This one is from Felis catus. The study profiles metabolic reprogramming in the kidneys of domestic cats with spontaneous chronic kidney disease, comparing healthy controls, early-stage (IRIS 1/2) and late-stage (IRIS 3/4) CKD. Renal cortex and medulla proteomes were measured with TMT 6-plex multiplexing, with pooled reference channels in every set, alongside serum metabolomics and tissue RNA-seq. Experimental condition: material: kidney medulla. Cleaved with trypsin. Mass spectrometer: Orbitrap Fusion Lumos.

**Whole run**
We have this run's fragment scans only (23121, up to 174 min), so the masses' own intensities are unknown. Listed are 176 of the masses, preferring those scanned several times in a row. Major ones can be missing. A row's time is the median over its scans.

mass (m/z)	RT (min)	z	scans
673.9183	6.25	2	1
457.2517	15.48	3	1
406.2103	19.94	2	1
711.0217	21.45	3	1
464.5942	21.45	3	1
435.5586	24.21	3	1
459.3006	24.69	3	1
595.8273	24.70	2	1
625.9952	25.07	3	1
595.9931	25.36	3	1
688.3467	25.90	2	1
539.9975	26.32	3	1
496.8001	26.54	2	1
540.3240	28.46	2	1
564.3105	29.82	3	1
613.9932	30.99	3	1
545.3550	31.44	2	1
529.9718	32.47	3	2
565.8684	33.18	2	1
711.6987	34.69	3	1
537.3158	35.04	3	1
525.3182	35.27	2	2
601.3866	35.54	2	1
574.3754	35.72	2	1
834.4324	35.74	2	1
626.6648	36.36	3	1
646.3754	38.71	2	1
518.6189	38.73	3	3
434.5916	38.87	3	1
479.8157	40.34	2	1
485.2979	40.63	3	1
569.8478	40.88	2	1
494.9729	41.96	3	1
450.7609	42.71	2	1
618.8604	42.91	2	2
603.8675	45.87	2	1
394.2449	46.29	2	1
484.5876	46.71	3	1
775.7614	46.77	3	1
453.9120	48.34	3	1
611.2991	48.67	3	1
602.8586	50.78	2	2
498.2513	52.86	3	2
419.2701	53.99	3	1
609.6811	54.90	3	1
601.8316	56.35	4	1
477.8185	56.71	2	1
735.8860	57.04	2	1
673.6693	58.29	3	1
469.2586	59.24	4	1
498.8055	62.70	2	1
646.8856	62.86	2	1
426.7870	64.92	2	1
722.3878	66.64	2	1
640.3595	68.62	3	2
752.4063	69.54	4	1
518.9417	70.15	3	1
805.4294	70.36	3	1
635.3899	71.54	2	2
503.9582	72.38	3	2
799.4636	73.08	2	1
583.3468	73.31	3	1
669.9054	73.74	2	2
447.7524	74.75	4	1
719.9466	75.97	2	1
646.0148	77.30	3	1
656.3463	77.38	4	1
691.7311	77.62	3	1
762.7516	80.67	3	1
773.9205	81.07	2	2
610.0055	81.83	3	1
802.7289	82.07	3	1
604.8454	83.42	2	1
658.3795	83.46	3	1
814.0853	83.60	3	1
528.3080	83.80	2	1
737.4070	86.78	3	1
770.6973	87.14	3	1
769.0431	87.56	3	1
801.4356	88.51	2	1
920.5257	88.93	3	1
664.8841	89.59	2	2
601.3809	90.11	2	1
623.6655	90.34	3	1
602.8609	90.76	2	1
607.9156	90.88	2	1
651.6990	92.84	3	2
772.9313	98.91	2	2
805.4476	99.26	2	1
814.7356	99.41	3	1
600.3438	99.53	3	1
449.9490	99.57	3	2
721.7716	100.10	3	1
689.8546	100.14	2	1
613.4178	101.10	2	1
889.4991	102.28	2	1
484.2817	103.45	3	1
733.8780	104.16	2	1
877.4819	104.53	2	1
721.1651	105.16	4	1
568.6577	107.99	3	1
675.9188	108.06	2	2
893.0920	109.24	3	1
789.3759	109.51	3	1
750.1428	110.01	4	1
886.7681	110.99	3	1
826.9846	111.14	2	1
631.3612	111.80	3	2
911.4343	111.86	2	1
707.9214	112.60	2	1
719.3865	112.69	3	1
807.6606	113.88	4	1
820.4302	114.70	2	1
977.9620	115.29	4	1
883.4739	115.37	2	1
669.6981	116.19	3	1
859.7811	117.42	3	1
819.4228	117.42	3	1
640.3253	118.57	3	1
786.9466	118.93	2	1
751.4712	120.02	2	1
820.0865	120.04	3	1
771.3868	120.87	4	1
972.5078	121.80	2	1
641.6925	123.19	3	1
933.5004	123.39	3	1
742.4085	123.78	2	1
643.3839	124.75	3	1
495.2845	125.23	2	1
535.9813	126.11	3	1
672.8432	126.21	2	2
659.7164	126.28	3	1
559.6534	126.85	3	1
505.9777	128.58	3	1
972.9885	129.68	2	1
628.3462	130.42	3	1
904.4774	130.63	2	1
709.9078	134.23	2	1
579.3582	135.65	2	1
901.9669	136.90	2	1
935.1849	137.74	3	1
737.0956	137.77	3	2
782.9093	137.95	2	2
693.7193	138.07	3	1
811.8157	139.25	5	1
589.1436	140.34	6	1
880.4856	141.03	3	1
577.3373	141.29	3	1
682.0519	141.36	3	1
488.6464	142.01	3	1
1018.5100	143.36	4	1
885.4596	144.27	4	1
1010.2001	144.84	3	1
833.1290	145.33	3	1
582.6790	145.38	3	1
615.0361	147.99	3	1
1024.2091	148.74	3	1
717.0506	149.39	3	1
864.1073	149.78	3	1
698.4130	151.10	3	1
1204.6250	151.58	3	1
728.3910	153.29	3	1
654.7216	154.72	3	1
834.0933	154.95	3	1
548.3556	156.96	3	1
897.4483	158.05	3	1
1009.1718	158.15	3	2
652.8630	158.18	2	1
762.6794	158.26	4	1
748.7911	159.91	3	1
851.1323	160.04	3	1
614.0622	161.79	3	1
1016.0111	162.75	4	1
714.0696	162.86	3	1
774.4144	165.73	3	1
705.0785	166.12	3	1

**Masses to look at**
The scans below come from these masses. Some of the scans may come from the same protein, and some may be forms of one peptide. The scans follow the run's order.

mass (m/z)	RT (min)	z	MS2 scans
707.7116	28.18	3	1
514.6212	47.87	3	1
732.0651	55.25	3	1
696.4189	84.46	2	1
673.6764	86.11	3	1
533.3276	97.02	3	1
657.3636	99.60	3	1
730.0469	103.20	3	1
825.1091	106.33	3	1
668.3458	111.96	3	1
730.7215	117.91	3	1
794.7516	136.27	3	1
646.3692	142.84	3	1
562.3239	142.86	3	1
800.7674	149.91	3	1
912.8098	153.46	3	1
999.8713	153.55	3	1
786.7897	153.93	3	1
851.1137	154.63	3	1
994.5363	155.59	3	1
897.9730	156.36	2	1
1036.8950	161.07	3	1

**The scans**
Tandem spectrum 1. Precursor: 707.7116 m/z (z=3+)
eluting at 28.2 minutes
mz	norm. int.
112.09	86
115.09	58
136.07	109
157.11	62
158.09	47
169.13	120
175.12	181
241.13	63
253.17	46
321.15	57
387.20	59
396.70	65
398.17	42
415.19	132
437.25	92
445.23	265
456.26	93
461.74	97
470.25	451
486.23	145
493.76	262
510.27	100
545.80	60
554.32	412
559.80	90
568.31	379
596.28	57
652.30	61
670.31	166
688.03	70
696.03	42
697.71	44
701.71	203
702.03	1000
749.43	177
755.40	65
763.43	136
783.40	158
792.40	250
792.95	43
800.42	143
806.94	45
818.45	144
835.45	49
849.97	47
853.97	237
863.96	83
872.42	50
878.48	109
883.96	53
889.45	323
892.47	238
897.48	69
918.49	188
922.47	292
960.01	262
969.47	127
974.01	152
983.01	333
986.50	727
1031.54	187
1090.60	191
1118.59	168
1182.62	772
Possible sequences:
1. REEAPSLRPVPPPVSGGGYR | 99%
Peak assignments: 112.09 = Imm-R-NH3, 136.07 = Imm-Y, 157.11 = y1-H2O, 158.09 = y1-NH3, 175.12 = y1, 321.15 = y2-NH3, 387.20 = a3, 396.70 = y8++, 398.17 = b3-NH3, 415.19 = b3, 445.23 = y9++, 461.74 = b8-NH3++, 470.25 = b8++, 486.23 = b4, 493.76 = y10++, 510.27 = b9-NH3++, 559.80 = b10-NH3++, 568.31 = b10++, 596.28 = y6, 652.30 = b6-H2O, 670.31 = b6, 701.71 = parent-H2O+++, 702.03 = parent-NH3+++, 755.40 = a7, 763.43 = b14++, 783.40 = b7, 792.40 = y8, 806.94 = b15++, 818.45 = y16++, 835.45 = b16++, 853.97 = y17++, 863.96 = b17++, 872.42 = y9-NH3, 883.96 = b18-NH3++, 889.45 = y9, 892.47 = b18++, 918.49 = y18++, 922.47 = b8-NH3, 969.47 = y10-NH3, 974.01 = b19++, 983.01 = y19++, 986.50 = y10, 1118.59 = b10-NH3, 1182.62 = y12

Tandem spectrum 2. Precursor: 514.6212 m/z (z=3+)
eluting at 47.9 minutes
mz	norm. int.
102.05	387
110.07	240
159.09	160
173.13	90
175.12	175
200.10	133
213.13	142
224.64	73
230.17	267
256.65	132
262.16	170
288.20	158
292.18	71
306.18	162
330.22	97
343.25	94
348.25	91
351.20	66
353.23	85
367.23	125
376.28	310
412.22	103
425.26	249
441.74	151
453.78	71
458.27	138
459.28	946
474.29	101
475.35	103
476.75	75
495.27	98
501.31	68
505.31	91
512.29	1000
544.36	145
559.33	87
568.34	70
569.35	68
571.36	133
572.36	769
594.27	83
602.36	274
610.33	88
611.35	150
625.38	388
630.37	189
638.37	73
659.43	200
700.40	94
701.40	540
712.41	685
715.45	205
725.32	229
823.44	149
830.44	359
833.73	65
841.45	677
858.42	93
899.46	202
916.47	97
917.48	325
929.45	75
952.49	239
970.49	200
Possible sequences:
1. (tmt)-TQLEESISHIR | 99%
Peak assignments: 102.05 = Imm-E, 110.07 = Imm-H, 175.12 = y1, 213.13 = y3++, 230.17 = tag ion, 256.65 = y4++, 288.20 = y2, 412.22 = y7-H2O++, 425.26 = y3, 459.28 = b2, 476.75 = y8-H2O++, 495.27 = y4-NH3, 512.29 = y4, 544.36 = a3, 572.36 = b3, 625.38 = y5, 701.40 = b4, 712.41 = y6, 823.44 = y7-H2O, 830.44 = b5, 841.45 = y7, 899.46 = b6-H2O, 917.48 = b6, 952.49 = y8-H2O, 970.49 = y8

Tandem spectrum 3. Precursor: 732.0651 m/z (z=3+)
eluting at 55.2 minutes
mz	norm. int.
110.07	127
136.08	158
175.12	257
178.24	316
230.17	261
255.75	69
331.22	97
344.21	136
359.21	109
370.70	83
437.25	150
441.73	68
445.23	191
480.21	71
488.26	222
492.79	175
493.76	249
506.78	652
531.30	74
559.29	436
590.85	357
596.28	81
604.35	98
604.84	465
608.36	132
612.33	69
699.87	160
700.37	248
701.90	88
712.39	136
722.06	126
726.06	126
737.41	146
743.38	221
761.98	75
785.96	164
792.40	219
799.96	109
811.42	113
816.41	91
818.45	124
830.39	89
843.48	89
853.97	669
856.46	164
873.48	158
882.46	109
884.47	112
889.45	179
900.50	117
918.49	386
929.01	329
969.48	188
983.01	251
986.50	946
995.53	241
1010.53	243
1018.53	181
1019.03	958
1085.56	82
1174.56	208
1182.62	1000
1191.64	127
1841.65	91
Against scan 1, this peptide measures about 73.06 Da heavier. The peaks in common include that scan's y9, y9++, y10, y10++, y12, y16++, y17++ and y18++. Shifted by that mass, divided by the ion's charge: that scan's b3 to 488.26 (b2 here), b4 to 559.29 (b3 here), b6 to 743.38 (b5 here), b7 to 856.46 (b6 here), b8++ to 506.78 (b7++ here).
Possible sequences:
1. (tmt)-EEAPSLRPVPPPVSGGGYR | 99%
Peak assignments: 136.08 = Imm-Y, 175.12 = y1, 230.17 = tag ion, 331.22 = a1, 359.21 = b1, 445.23 = y9++, 488.26 = b2, 493.76 = y10++, 506.78 = b7++, 531.30 = a3, 559.29 = b3, 596.28 = y6, 604.84 = b9++, 701.90 = b11++, 726.06 = parent-H2O+++, 743.38 = b5, 792.40 = y8, 799.96 = b13++, 818.45 = y16++, 843.48 = b14++, 853.97 = y17++, 856.46 = b6, 889.45 = y9, 900.50 = b16++, 918.49 = y18++, 929.01 = b17++, 969.48 = y10-NH3, 986.50 = y10, 995.53 = b7-NH3, 1010.53 = b18++, 1085.56 = y11, 1182.62 = y12

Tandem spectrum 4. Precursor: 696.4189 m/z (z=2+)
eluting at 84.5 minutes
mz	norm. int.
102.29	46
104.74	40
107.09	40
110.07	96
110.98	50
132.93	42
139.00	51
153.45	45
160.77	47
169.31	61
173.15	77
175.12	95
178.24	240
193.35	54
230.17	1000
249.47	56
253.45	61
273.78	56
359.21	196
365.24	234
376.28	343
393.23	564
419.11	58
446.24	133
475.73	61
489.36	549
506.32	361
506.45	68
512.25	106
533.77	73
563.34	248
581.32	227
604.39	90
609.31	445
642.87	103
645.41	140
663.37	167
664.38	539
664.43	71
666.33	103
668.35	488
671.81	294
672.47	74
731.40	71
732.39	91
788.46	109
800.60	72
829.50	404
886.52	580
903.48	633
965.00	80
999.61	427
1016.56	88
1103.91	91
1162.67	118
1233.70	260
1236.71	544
Possible sequences:
1. (tmt)-YLGPQDLK(tmt) | 99%
Peak assignments: 230.17 = tag ion, 365.24 = a1, 376.28 = y1, 393.23 = b1, 489.36 = y2, 506.32 = b2, 563.34 = b3, 604.39 = y3, 788.46 = b5, 829.50 = y5, 886.52 = y6, 903.48 = b6, 999.61 = y7, 1016.56 = b7

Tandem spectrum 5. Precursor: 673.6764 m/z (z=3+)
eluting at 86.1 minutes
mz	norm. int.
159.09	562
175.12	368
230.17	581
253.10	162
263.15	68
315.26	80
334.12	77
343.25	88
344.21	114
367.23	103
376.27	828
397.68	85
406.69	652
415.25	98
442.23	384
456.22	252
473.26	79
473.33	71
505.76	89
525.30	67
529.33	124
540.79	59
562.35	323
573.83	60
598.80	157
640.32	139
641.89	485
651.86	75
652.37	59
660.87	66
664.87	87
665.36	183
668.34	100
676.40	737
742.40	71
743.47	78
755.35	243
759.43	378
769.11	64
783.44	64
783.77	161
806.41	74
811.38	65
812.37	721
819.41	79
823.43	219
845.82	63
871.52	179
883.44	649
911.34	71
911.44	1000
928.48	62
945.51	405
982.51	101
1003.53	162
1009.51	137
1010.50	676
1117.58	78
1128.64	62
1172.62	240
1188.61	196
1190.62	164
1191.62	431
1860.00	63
Possible sequences:
1. (tmt)-HGTDDGVVWM(ox)NWK(tmt) | 99%
Peak assignments: 159.09 = Imm-W, 230.17 = tag ion, 263.15 = b3++, 334.12 = internal WM(ox), 367.23 = b1, 376.27 = y1, 397.68 = b6-H2O++, 406.69 = b6++, 456.22 = b7++, 505.76 = b8++, 525.30 = b3, 562.35 = y2, 598.80 = b9++, 640.32 = b4, 676.40 = y3, 755.35 = b5, 759.43 = y4-CH4SO, 806.41 = y4-NH3, 812.37 = b6, 823.43 = y4, 883.44 = a7, 911.44 = b7, 945.51 = y5-CH4SO, 982.51 = a8, 1009.51 = y5, 1010.50 = b8, 1190.62 = y7-NH3

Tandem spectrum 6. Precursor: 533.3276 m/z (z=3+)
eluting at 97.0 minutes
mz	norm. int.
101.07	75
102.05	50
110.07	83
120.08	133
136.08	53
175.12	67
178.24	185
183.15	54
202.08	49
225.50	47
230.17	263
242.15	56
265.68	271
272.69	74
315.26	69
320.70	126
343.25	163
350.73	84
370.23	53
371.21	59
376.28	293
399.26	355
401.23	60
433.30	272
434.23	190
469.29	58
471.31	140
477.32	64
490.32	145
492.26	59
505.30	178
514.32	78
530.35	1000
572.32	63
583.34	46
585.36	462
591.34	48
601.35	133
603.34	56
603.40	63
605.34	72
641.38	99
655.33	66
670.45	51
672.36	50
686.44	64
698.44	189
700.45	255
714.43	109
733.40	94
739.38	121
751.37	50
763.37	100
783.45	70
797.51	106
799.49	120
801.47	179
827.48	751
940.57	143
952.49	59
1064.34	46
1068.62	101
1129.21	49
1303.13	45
Possible sequences:
1. (tmt)-GNLSLSPPLNK(tmt) | 99%
Peak assignments: 230.17 = tag ion, 350.73 = y4++, 376.28 = y1, 399.26 = y5++, 401.23 = b2, 490.32 = y2, 514.32 = b3, 583.34 = b4-H2O, 601.35 = b4, 603.40 = y3, 686.44 = a5, 700.45 = y4, 714.43 = b5, 783.45 = b6-H2O, 797.51 = y5, 799.49 = parent++, 801.47 = b6

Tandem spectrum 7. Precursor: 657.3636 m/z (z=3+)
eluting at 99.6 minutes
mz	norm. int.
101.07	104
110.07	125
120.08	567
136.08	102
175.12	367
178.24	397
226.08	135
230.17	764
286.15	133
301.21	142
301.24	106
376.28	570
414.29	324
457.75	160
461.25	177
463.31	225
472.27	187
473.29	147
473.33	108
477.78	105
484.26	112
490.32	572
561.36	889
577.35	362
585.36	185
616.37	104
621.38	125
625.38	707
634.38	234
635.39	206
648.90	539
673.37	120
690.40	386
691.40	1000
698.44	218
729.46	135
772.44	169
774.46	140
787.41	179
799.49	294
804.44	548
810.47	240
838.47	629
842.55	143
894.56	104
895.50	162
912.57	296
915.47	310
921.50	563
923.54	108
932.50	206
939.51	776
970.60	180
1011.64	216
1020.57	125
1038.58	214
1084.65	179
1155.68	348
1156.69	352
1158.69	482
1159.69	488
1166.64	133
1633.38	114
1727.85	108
Possible sequences:
1. (tmt)-ALYGGFTVQNEANK(tmt) | 99%
Peak assignments: 101.07 = Imm-Q, 120.08 = Imm-F, 136.08 = Imm-Y, 230.17 = tag ion, 301.21 = b1, 376.28 = y1, 414.29 = b2, 457.75 = y6-H2O++, 473.29 = y2-NH3, 490.32 = y2, 561.36 = y3, 577.35 = b3, 634.38 = b4, 673.37 = y4-NH3, 690.40 = y4, 691.40 = b5, 787.41 = y5-NH3, 804.44 = y5, 810.47 = a6, 838.47 = b6, 915.47 = y6-NH3, 921.50 = b7-H2O, 932.50 = y6, 939.51 = b7, 1020.57 = b8-H2O, 1038.58 = b8, 1166.64 = b9

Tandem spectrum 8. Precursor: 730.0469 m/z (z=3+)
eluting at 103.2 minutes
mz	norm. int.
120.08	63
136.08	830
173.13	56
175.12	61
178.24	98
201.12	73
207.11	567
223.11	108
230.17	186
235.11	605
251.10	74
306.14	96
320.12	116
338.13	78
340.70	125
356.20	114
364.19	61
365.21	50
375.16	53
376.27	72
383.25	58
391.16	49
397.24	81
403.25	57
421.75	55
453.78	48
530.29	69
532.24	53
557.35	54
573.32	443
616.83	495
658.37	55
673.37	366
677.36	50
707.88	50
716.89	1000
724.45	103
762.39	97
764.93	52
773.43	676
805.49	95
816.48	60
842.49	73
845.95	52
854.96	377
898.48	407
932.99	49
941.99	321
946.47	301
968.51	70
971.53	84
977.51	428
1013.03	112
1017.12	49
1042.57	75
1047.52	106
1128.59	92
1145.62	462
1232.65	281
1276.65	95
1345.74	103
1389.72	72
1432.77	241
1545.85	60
Possible sequences:
1. YAASSYLSLSPNEWK(tmt)SR | 99%
Peak assignments: 136.08 = Imm-Y, 173.13 = internal LS-CO, 175.12 = y1, 201.12 = internal LS, 207.11 = a2, 223.11 = internal SY-CO, 230.17 = tag ion, 235.11 = b2, 251.10 = internal SY, 306.14 = b3, 320.12 = internal SSY-H2O, 338.13 = internal SSY, 364.19 = internal SYL, 375.16 = b4-H2O, 403.25 = y4++, 573.32 = y7++, 616.83 = y8++, 673.37 = y9++, 707.88 = y10-H2O++, 716.89 = y10++, 773.43 = y11++, 805.49 = y4, 845.95 = y12-H2O++, 854.96 = y12++, 898.48 = y13++, 932.99 = y14-H2O++, 941.99 = y14++, 968.51 = y15-H2O++, 977.51 = y15++, 1013.03 = y16++, 1128.59 = y7-NH3, 1145.62 = y7, 1232.65 = y8, 1345.74 = y9, 1432.77 = y10, 1545.85 = y11

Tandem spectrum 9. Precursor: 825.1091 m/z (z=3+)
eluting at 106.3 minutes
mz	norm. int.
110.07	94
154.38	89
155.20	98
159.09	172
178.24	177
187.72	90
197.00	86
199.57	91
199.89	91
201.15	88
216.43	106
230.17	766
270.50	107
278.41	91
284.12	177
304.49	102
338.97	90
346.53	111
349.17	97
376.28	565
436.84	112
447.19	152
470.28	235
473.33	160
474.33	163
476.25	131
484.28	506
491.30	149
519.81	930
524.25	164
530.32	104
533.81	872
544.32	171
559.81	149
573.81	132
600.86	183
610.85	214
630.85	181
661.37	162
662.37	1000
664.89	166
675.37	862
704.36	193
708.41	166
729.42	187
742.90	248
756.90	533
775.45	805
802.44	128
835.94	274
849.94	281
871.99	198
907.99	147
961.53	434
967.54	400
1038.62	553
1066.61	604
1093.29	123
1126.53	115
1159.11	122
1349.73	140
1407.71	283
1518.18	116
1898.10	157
Possible sequences:
1. (tmt)-K(tmt)YC(cam)GVPGEYWLGNDK(tmt) | 99%
Peak assignments: 159.09 = Imm-W, 230.17 = tag ion, 284.12 = internal PGE, 376.28 = y1, 447.19 = internal PGEY, 484.28 = b4++, 491.30 = y2, 533.81 = b5++, 610.85 = b7++, 662.37 = y4, 675.37 = b8++, 704.36 = y10++, 756.90 = b9++, 775.45 = y5, 849.94 = b10++, 961.53 = y6, 967.54 = b4, 1038.62 = a5, 1066.61 = b5, 1349.73 = b8, 1407.71 = y10

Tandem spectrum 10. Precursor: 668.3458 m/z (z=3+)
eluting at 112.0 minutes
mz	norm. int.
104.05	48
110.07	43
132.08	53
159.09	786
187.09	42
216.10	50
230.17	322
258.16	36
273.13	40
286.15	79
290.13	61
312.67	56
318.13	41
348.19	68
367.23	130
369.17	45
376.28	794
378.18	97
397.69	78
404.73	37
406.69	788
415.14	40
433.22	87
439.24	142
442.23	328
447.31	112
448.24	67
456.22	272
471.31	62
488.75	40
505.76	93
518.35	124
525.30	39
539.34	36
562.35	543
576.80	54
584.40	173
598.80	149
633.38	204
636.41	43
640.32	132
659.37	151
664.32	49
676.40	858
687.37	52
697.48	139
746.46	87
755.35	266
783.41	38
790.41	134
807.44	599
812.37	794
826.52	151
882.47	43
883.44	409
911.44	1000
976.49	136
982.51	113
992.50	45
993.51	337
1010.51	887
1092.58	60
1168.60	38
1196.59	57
Compared with scan 5, this peptide measures about 15.99 Da lighter. Recurring here: that scan's b7, b7++, b8, b8++, b9++, y1, y2 and y3. Moved by the same mass: that scan's y4 to 807.44, y5 to 993.51.
Possible sequences:
1. (tmt)-HGTDDGVVWMNWK(tmt) | 99%
Peak assignments: 104.05 = Imm-M, 110.07 = Imm-H, 159.09 = Imm-W, 230.17 = tag ion, 258.16 = internal VW-CO, 286.15 = internal VW, 290.13 = internal WM-CO, 318.13 = internal WM, 367.23 = b1, 369.17 = b5-H2O++, 376.28 = y1, 378.18 = b5++, 397.69 = b6-H2O++, 406.69 = b6++, 456.22 = b7++, 488.75 = y5-NH3++, 505.76 = b8++, 525.30 = b3, 562.35 = y2, 598.80 = b9++, 640.32 = b4, 659.37 = y3-NH3, 664.32 = b10++, 676.40 = y3, 755.35 = b5, 790.41 = y4-NH3, 807.44 = y4, 812.37 = b6, 883.44 = a7, 911.44 = b7, 976.49 = y5-NH3, 982.51 = a8, 992.50 = b8-H2O, 993.51 = y5, 1010.51 = b8, 1092.58 = y6, 1168.60 = a9, 1196.59 = b9

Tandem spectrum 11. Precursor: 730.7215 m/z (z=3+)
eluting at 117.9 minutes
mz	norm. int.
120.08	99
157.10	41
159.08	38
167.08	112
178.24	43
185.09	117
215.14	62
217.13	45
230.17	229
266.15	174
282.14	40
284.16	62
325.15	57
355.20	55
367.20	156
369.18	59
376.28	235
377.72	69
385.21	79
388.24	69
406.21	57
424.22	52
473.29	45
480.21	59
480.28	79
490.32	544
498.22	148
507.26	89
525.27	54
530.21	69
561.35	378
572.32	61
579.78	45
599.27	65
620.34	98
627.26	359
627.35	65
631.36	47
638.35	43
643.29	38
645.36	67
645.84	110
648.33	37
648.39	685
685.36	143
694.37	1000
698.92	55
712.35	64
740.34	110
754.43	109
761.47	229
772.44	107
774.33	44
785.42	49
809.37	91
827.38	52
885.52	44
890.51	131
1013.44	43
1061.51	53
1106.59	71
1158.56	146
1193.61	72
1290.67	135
Possible sequences:
1. SAPSVTLFPPSSEELSANK(tmt) | 99%
Peak assignments: 120.08 = Imm-F, 157.10 = internal PS-CO, 159.08 = b2, 167.08 = internal PS-H2O, 185.09 = internal PS, 215.14 = internal TL, 230.17 = tag ion, 266.15 = internal PSV-H2O, 282.14 = internal PPS, 284.16 = internal PSV, 325.15 = b4-H2O, 355.20 = internal APSV, 369.18 = internal PPSS, 376.28 = y1, 385.21 = internal PSVT, 424.22 = b5-H2O, 473.29 = y2-NH3, 490.32 = y2, 498.22 = internal PPSSE, 525.27 = b6-H2O, 530.21 = internal PSSEE, 561.35 = y3, 627.26 = internal PPSSEE, 631.36 = y4-NH3, 638.35 = b7-H2O, 643.29 = internal PSSEEL, 645.36 = internal PSVTLF, 645.84 = y10++, 648.39 = y4, 685.36 = y11-H2O++, 694.37 = y11++, 761.47 = y5, 785.42 = b8-H2O, 890.51 = y6, 1106.59 = y8, 1193.61 = y9, 1290.67 = y10

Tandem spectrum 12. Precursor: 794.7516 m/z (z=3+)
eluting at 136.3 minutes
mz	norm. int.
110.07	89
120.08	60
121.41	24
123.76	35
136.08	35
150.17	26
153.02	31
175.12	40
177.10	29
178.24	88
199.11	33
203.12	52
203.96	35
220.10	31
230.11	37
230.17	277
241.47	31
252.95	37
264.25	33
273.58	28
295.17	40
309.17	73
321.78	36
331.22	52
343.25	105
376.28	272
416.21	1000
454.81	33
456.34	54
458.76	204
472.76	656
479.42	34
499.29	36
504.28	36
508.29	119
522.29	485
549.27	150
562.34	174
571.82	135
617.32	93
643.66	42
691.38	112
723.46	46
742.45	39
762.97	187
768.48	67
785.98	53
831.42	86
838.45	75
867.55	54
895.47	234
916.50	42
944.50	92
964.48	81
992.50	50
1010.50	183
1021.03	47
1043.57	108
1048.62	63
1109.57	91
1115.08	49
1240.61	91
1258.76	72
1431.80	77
Possible sequences:
1. (tmt)-YSHVDLVVMVDGFEGEK(tmt) | 99%
Peak assignments: 110.07 = Imm-H, 120.08 = Imm-F, 136.08 = Imm-Y, 230.17 = tag ion, 309.17 = b3++, 376.28 = y1, 416.21 = b5++, 472.76 = b6++, 522.29 = b7++, 562.34 = y3, 571.82 = b8++, 617.32 = b3, 691.38 = y4, 831.42 = b5, 838.45 = y5, 895.47 = y6, 944.50 = b6, 992.50 = y7-H2O, 1010.50 = y7, 1043.57 = b7, 1109.57 = y8, 1240.61 = y9

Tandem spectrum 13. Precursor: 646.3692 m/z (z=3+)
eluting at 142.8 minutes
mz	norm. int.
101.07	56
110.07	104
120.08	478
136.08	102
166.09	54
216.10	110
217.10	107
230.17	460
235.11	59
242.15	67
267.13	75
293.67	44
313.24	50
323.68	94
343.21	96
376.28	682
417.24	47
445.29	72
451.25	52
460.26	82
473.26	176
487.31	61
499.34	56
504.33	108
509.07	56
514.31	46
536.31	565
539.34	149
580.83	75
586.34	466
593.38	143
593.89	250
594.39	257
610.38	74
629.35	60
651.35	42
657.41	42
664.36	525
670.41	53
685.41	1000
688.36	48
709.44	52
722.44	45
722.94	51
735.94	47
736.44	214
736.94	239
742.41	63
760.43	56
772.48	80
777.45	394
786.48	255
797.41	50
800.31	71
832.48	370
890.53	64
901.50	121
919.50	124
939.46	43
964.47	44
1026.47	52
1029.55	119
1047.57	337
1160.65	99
Possible sequences:
1. (tmt)-NELVFSQLLQC(cam)K(tmt) | 99%
Peak assignments: 101.07 = Imm-Q, 120.08 = Imm-F, 216.10 = internal SQ, 217.10 = internal FS-H2O, 230.17 = tag ion, 235.11 = internal FS, 242.15 = internal QL, 376.28 = y1, 473.26 = b2, 536.31 = y2, 586.34 = b3, 657.41 = a4, 664.36 = y3, 685.41 = b4, 760.43 = y4-NH3, 777.45 = y4, 832.48 = b5, 890.53 = y5, 901.50 = b6-H2O, 919.50 = b6, 1029.55 = b7-H2O, 1047.57 = b7, 1160.65 = b8

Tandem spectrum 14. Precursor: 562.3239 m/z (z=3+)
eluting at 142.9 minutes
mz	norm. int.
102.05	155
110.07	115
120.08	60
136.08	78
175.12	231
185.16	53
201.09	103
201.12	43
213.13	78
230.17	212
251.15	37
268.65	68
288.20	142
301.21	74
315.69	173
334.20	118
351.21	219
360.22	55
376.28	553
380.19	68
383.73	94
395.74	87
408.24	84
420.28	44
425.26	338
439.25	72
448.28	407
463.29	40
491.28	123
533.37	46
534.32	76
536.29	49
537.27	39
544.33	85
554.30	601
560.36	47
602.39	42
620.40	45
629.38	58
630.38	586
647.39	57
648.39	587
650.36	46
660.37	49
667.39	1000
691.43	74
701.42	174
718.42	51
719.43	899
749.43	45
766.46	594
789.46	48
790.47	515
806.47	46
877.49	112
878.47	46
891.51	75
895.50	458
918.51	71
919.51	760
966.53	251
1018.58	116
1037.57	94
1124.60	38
Possible sequences:
1. (tmt)-AFLSAAEVLEHLR | 99%
Peak assignments: 102.05 = Imm-E, 110.07 = Imm-H, 120.08 = Imm-F, 175.12 = y1, 201.09 = internal AE, 201.12 = internal LS, 213.13 = y3++, 230.17 = tag ion, 251.15 = internal HL, 268.65 = y4-H2O++, 288.20 = y2, 301.21 = b1, 334.20 = y5++, 380.19 = internal LEH, 383.73 = y6++, 408.24 = y3-NH3, 420.28 = a2, 425.26 = y3, 439.25 = y7-H2O++, 448.28 = b2, 533.37 = a3, 536.29 = y4-H2O, 537.27 = y4-NH3, 554.30 = y4, 620.40 = a4, 630.38 = b4-H2O, 648.39 = b4, 650.36 = y5-NH3, 667.39 = y5, 691.43 = a5, 701.42 = b5-H2O, 719.43 = b5, 749.43 = y6-NH3, 766.46 = y6, 790.47 = b6, 877.49 = y7-H2O, 878.47 = y7-NH3, 891.51 = a7, 895.50 = y7, 919.51 = b7, 966.53 = y8, 1018.58 = b8, 1037.57 = y9, 1124.60 = y10

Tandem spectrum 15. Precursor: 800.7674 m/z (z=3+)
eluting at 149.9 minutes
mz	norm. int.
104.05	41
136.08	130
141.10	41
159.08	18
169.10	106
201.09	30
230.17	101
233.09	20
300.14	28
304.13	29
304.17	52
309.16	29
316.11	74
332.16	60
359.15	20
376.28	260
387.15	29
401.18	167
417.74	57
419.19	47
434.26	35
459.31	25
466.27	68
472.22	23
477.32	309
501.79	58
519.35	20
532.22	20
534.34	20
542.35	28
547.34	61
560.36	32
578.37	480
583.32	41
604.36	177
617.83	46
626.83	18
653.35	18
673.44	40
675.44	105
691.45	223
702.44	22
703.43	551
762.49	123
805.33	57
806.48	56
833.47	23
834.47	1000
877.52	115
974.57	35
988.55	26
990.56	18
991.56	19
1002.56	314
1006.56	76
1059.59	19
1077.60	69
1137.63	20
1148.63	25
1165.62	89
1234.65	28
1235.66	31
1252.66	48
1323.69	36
Possible sequences:
1. (tmt)-GFLGVMPAYSAAEDALTTK(tmt) | 99%
Peak assignments: 104.05 = Imm-M, 136.08 = Imm-Y, 141.10 = internal PA-CO, 159.08 = internal SA, 169.10 = internal PA, 201.09 = internal AE, 230.17 = tag ion, 300.14 = internal MPA, 316.11 = internal AED, 332.16 = internal PAY, 359.15 = internal SAAE, 376.28 = y1, 387.15 = internal AAED, 419.19 = internal PAYS, 434.26 = b2, 459.31 = y2-H2O, 477.32 = y2, 519.35 = a3, 547.34 = b3, 560.36 = y3-H2O, 578.37 = y3, 604.36 = b4, 673.44 = y4-H2O, 675.44 = a5, 691.45 = y4, 703.43 = b5, 762.49 = y5, 806.48 = a6, 834.47 = b6, 877.52 = y6, 974.57 = a8, 988.55 = y7-H2O, 1002.56 = b8, 1006.56 = y7, 1059.59 = y8-H2O, 1077.60 = y8, 1137.63 = a9, 1148.63 = y9, 1165.62 = b9, 1234.65 = b10-H2O, 1235.66 = y10, 1252.66 = b10, 1323.69 = b11

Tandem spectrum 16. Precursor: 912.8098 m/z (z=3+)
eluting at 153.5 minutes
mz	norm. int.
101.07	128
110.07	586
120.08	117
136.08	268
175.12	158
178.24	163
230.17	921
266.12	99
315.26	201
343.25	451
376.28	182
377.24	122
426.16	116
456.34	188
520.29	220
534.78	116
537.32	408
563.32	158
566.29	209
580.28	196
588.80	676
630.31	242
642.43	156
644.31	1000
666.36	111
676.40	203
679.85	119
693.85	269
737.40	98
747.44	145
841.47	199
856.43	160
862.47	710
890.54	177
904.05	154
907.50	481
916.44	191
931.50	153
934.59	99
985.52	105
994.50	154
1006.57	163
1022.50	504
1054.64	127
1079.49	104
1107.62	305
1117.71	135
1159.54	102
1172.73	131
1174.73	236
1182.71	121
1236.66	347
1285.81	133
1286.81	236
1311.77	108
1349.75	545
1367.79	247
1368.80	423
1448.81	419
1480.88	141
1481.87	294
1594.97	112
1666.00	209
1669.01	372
Possible sequences:
1. (tmt)-FWLADC(cam)HQVLETVGLASQLYR with an M+1 precursor | 99%
Peak assignments: 101.07 = Imm-Q, 110.07 = Imm-H, 120.08 = Imm-F, 136.08 = Imm-Y, 175.12 = y1, 230.17 = tag ion, 266.12 = internal HQ, 377.24 = b1, 426.16 = internal C(cam)HQ, 563.32 = b2, 580.28 = b7++, 644.31 = b8++, 666.36 = y5, 676.40 = b3, 693.85 = b9++, 737.40 = y6, 747.44 = b4, 856.43 = b12-H2O++, 862.47 = b5, 907.50 = y8, 994.50 = a6, 1006.57 = y9, 1022.50 = b6, 1107.62 = y10, 1159.54 = b7, 1236.66 = y11, 1349.75 = y12, 1448.81 = y13

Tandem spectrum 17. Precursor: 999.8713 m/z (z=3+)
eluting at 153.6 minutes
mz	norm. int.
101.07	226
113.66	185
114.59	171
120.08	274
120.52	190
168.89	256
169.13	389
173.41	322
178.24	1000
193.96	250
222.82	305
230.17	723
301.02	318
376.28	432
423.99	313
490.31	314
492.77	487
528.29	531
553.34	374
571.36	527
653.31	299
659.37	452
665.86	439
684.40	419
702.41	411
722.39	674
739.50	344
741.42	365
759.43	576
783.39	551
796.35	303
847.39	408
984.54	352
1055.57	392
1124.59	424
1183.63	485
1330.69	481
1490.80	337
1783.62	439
Possible sequences:
1. (tmt)-LVEMGPAGAQFLGPVIVEIPHFGSM(ox)R | 90%
Peak assignments: 101.07 = Imm-Q, 120.08 = Imm-F, 230.17 = tag ion, 571.36 = b3, 702.41 = b4, 741.42 = b5-H2O, 759.43 = b5, 783.39 = y7-CH4SO, 847.39 = y7, 984.54 = b8, 1055.57 = b9, 1183.63 = b10, 1330.69 = b11, 1490.80 = y14-CH4SO

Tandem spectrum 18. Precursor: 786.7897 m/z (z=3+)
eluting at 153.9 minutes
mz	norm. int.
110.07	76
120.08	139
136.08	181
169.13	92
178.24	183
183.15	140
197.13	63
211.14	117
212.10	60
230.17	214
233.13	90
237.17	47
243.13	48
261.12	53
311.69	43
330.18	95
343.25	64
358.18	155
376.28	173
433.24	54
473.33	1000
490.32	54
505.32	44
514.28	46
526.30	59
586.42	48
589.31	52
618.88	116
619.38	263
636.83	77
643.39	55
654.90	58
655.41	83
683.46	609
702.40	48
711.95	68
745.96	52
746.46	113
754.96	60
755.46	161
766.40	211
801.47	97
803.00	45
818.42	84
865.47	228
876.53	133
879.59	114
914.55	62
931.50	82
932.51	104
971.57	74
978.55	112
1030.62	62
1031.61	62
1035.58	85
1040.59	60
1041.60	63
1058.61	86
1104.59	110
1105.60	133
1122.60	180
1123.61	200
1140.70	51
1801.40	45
Possible sequences:
1. (tmt)-LFEM(ox)VLGSPPYPVPLPK(tmt) | 99%
Peak assignments: 120.08 = Imm-F, 136.08 = Imm-Y, 169.13 = internal PV-CO, 183.15 = internal PL-CO, 197.13 = internal PV, 211.14 = internal PL, 230.17 = tag ion, 233.13 = internal PY-CO, 237.17 = y2++, 261.12 = internal PY, 343.25 = b1, 358.18 = internal PPY, 376.28 = y1, 473.33 = y2, 490.32 = b2, 586.42 = y3, 618.88 = y9++, 683.46 = y4, 702.40 = b4-CH4SO, 766.40 = b4, 801.47 = b5-CH4SO, 865.47 = b5, 879.59 = y6, 914.55 = b6-CH4SO, 971.57 = b7-CH4SO, 978.55 = b6, 1035.58 = b7, 1058.61 = b8-CH4SO, 1104.59 = b8-H2O, 1105.60 = b8-H2O isotope, 1122.60 = b8, 1123.61 = b8 isotope

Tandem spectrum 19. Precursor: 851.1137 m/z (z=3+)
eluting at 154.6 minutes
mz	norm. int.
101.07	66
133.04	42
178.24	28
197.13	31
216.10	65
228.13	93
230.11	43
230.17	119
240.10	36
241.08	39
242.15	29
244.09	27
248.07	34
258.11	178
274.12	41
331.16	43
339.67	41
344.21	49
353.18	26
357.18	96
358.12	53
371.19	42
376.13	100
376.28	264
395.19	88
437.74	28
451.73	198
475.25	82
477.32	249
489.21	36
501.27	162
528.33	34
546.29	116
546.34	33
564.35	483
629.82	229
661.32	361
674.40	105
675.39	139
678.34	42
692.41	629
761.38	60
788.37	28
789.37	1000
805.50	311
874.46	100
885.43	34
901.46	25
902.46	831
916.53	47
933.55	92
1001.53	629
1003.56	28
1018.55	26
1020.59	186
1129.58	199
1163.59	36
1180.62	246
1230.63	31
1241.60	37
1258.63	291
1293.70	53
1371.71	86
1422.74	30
Possible sequences:
1. (tmt)-NMADQIVQEIC(cam)SQIQSTK(tmt) | 99%
Peak assignments: 101.07 = Imm-Q, 133.04 = Imm-C(cam), 216.10 = internal SQ, 228.13 = internal VQ, 230.11 = internal QE-CO, 230.17 = tag ion, 240.10 = internal QE-H2O, 242.15 = internal QI, 244.09 = internal DQ, 248.07 = internal C(cam)S, 258.11 = internal QE, 274.12 = internal IC(cam), 344.21 = b1, 353.18 = internal QEI-H2O, 357.18 = internal DQI, 358.12 = internal C(cam)SQ-H2O, 371.19 = internal QEI, 376.13 = internal C(cam)SQ, 376.28 = y1, 475.25 = b2, 477.32 = y2, 489.21 = internal IC(cam)SQ, 546.29 = b3, 546.34 = y3-H2O, 564.35 = y3, 661.32 = b4, 674.40 = y4-H2O, 675.39 = y4-NH3, 692.41 = y4, 761.38 = a5, 789.37 = b5, 805.50 = y5, 874.46 = a6, 885.43 = b6-NH3, 902.46 = b6, 916.53 = y6-NH3, 933.55 = y6, 1001.53 = b7, 1003.56 = y7-NH3, 1020.59 = y7, 1129.58 = b8, 1163.59 = y8-NH3, 1180.62 = y8, 1230.63 = a9, 1241.60 = b9-NH3, 1258.63 = b9, 1293.70 = y9, 1371.71 = b10, 1422.74 = y10

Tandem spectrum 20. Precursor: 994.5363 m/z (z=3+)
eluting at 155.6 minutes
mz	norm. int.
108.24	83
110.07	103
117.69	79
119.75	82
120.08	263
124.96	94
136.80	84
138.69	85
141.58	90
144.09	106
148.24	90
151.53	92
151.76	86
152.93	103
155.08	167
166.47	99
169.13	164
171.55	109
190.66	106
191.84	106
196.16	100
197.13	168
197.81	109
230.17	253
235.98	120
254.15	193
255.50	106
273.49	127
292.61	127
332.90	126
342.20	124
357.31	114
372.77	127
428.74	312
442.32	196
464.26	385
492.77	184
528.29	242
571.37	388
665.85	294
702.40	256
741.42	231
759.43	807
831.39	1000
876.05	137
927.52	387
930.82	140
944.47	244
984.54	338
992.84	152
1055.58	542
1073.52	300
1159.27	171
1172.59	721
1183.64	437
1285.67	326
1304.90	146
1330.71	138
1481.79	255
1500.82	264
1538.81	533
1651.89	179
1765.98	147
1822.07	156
Compared with scan 17, the neutral mass is about 16.01 Da lighter. Recurring here: scan 17's b3, b4, b5, b8, b9, b10 and b11. Shifted by that mass: scan 17's y7 to 831.39.
Possible sequences:
1. (tmt)-LVEMGPAGAQFLGPVIVEIPHFGSMR | 99%
Peak assignments: 110.07 = Imm-H, 120.08 = Imm-F, 155.08 = internal GP, 169.13 = internal PV-CO, 197.13 = internal PV, 230.17 = tag ion, 254.15 = internal GPV, 342.20 = internal IVE, 442.32 = b2, 571.37 = b3, 702.40 = b4, 741.42 = b5-H2O, 759.43 = b5, 831.39 = y7, 927.52 = b7, 944.47 = y8, 984.54 = b8, 1055.58 = b9, 1073.52 = y9, 1172.59 = y10, 1183.64 = b10, 1285.67 = y11, 1330.71 = b11, 1481.79 = y13, 1500.82 = b13, 1538.81 = y14, 1651.89 = y15

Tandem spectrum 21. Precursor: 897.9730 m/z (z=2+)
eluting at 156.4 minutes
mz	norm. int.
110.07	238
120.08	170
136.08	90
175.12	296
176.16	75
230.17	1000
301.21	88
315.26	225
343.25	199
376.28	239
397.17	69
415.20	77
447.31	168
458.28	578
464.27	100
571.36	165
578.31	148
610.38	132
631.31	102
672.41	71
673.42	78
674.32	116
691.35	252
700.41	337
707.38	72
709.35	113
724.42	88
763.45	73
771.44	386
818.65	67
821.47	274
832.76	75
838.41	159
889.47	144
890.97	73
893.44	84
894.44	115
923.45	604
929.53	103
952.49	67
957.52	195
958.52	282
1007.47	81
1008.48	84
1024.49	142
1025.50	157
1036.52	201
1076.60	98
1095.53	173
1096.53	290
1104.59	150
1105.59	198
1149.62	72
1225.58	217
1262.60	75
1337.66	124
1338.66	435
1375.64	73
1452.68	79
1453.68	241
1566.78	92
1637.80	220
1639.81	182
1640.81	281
Possible sequences:
1. (tmt)-LDLEAWFPGSGAFR | 99%
Peak assignments: 120.08 = Imm-F, 175.12 = y1, 230.17 = tag ion, 315.26 = a1, 343.25 = b1, 458.28 = b2, 571.36 = b3, 672.41 = a4, 674.32 = y7-NH3, 691.35 = y7, 700.41 = b4, 771.44 = b5, 838.41 = y8, 929.53 = a6, 957.52 = b6, 1007.47 = y9-NH3, 1008.48 = y9-NH3 isotope, 1024.49 = y9, 1025.50 = y9 isotope, 1076.60 = a7, 1095.53 = y10, 1104.59 = b7, 1105.59 = b7 isotope, 1337.66 = y12, 1452.68 = y13

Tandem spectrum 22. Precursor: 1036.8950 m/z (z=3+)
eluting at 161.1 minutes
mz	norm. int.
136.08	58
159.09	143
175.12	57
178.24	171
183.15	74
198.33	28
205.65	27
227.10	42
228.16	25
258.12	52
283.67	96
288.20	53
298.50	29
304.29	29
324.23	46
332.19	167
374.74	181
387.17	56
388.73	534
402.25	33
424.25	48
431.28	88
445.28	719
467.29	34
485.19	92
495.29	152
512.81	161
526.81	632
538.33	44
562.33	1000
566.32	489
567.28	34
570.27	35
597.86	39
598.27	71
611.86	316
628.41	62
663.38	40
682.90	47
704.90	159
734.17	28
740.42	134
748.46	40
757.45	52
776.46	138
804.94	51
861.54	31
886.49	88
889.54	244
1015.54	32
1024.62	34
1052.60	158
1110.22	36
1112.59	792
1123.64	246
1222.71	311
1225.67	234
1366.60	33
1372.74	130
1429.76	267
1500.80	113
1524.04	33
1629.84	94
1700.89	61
Possible sequences:
1. (tmt)-GHAAPILYAVWAEAGFLPEEELLNLR | 99%
Peak assignments: 136.08 = Imm-Y, 159.09 = Imm-W, 175.12 = y1, 227.10 = internal PE, 258.12 = internal WA, 283.67 = b4++, 288.20 = y2, 324.23 = internal PIL, 332.19 = b5++, 387.17 = internal WAE, 388.73 = b6++, 402.25 = y3, 424.25 = b2, 445.28 = b7++, 467.29 = a3, 485.19 = internal PEEE, 495.29 = b3, 526.81 = b8++, 538.33 = a4, 562.33 = b9++, 566.32 = b4, 598.27 = internal PEEEL, 611.86 = b10++, 628.41 = y5, 704.90 = b11++, 740.42 = b12++, 748.46 = a6, 757.45 = y6, 776.46 = b6, 804.94 = b13++, 861.54 = a7, 886.49 = y7, 889.54 = b7, 1015.54 = y8, 1024.62 = a8, 1052.60 = b8, 1112.59 = y9, 1123.64 = b9, 1222.71 = b10, 1225.67 = y10, 1372.74 = y11, 1429.76 = y12, 1500.80 = y13, 1629.84 = y14, 1700.89 = y15

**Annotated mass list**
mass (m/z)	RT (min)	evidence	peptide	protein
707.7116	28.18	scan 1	REEAPSLRPVPPPVSGGGYR	FGB
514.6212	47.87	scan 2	(tmt)-TQLEESISHIR	APOO
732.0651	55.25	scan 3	(tmt)-EEAPSLRPVPPPVSGGGYR	FGB
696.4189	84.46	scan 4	(tmt)-YLGPQDLK(tmt)	ANK3
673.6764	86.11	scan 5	(tmt)-HGTDDGVVWM(ox)NWK(tmt)	FGB
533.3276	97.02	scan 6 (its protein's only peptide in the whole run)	(tmt)-GNLSLSPPLNK(tmt)	IFT22 (rests on one peptide)
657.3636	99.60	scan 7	(tmt)-ALYGGFTVQNEANK(tmt)	FGB
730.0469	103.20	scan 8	YAASSYLSLSPNEWK(tmt)SR	Ig-like domain-containing protein (A0ABI7XR57)
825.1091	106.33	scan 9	(tmt)-K(tmt)YC(cam)GVPGEYWLGNDK(tmt)	FGB
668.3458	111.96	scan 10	(tmt)-HGTDDGVVWMNWK(tmt)	FGB
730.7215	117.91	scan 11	SAPSVTLFPPSSEELSANK(tmt)	a variant or close relative of Ig-like domain-containing protein (A0ABI7XR57)
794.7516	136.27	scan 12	(tmt)-YSHVDLVVMVDGFEGEK(tmt)	SARS1
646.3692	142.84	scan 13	(tmt)-NELVFSQLLQC(cam)K(tmt)	ANKFY1
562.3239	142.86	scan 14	(tmt)-AFLSAAEVLEHLR	CRYM
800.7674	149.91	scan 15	(tmt)-GFLGVMPAYSAAEDALTTK(tmt)	CRYM
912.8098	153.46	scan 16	(tmt)-FWLADC(cam)HQVLETVGLASQLYR with an M+1 precursor	ANK3
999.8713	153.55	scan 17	(tmt)-LVEMGPAGAQFLGPVIVEIPHFGSM(ox)R	ANK3
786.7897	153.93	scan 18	(tmt)-LFEM(ox)VLGSPPYPVPLPK(tmt)	IMMT
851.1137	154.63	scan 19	(tmt)-NMADQIVQEIC(cam)SQIQSTK(tmt)	TKT
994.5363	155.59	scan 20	(tmt)-LVEMGPAGAQFLGPVIVEIPHFGSMR	ANK3
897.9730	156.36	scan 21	(tmt)-LDLEAWFPGSGAFR	SARS1
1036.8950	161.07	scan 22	(tmt)-GHAAPILYAVWAEAGFLPEEELLNLR	TKT

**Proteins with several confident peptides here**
- Scans 1, 3, 5, 7, 9 and 10: 5 peptides of Fibrinogen beta chain (FGB, A0ABI7Z0Z5). These scans cover residues 93-112, 354-368, 394-407 and 499-511 of its 531 residues.
- Scans 4, 16, 17 and 20: 3 peptides of Ankyrin 3 (ANK3, A0ABI7YNX8). These scans cover residues 863-870, 1026-1051 and 1263-1283 of its 1849 residues.
- Scans 8 and 11: 2 peptides of Ig-like domain-containing protein (A0ABI7XR57) or of its close relatives.
- Scans 12 and 21: 2 peptides of serine--tRNA ligase (SARS1, A0ABI7ZLF4). These scans cover residues 167-183 and 376-389 of its 536 residues.
- Scans 14 and 15: 2 peptides of Ketimine reductase mu-crystallin (CRYM, A0ABI7YTM2). These scans cover residues 6-18 and 57-75 of its 314 residues.
- Scans 19 and 22: 2 peptides of Transketolase (TKT, A0ABI7YVR3). These scans cover residues 76-101 and 328-345 of its 686 residues.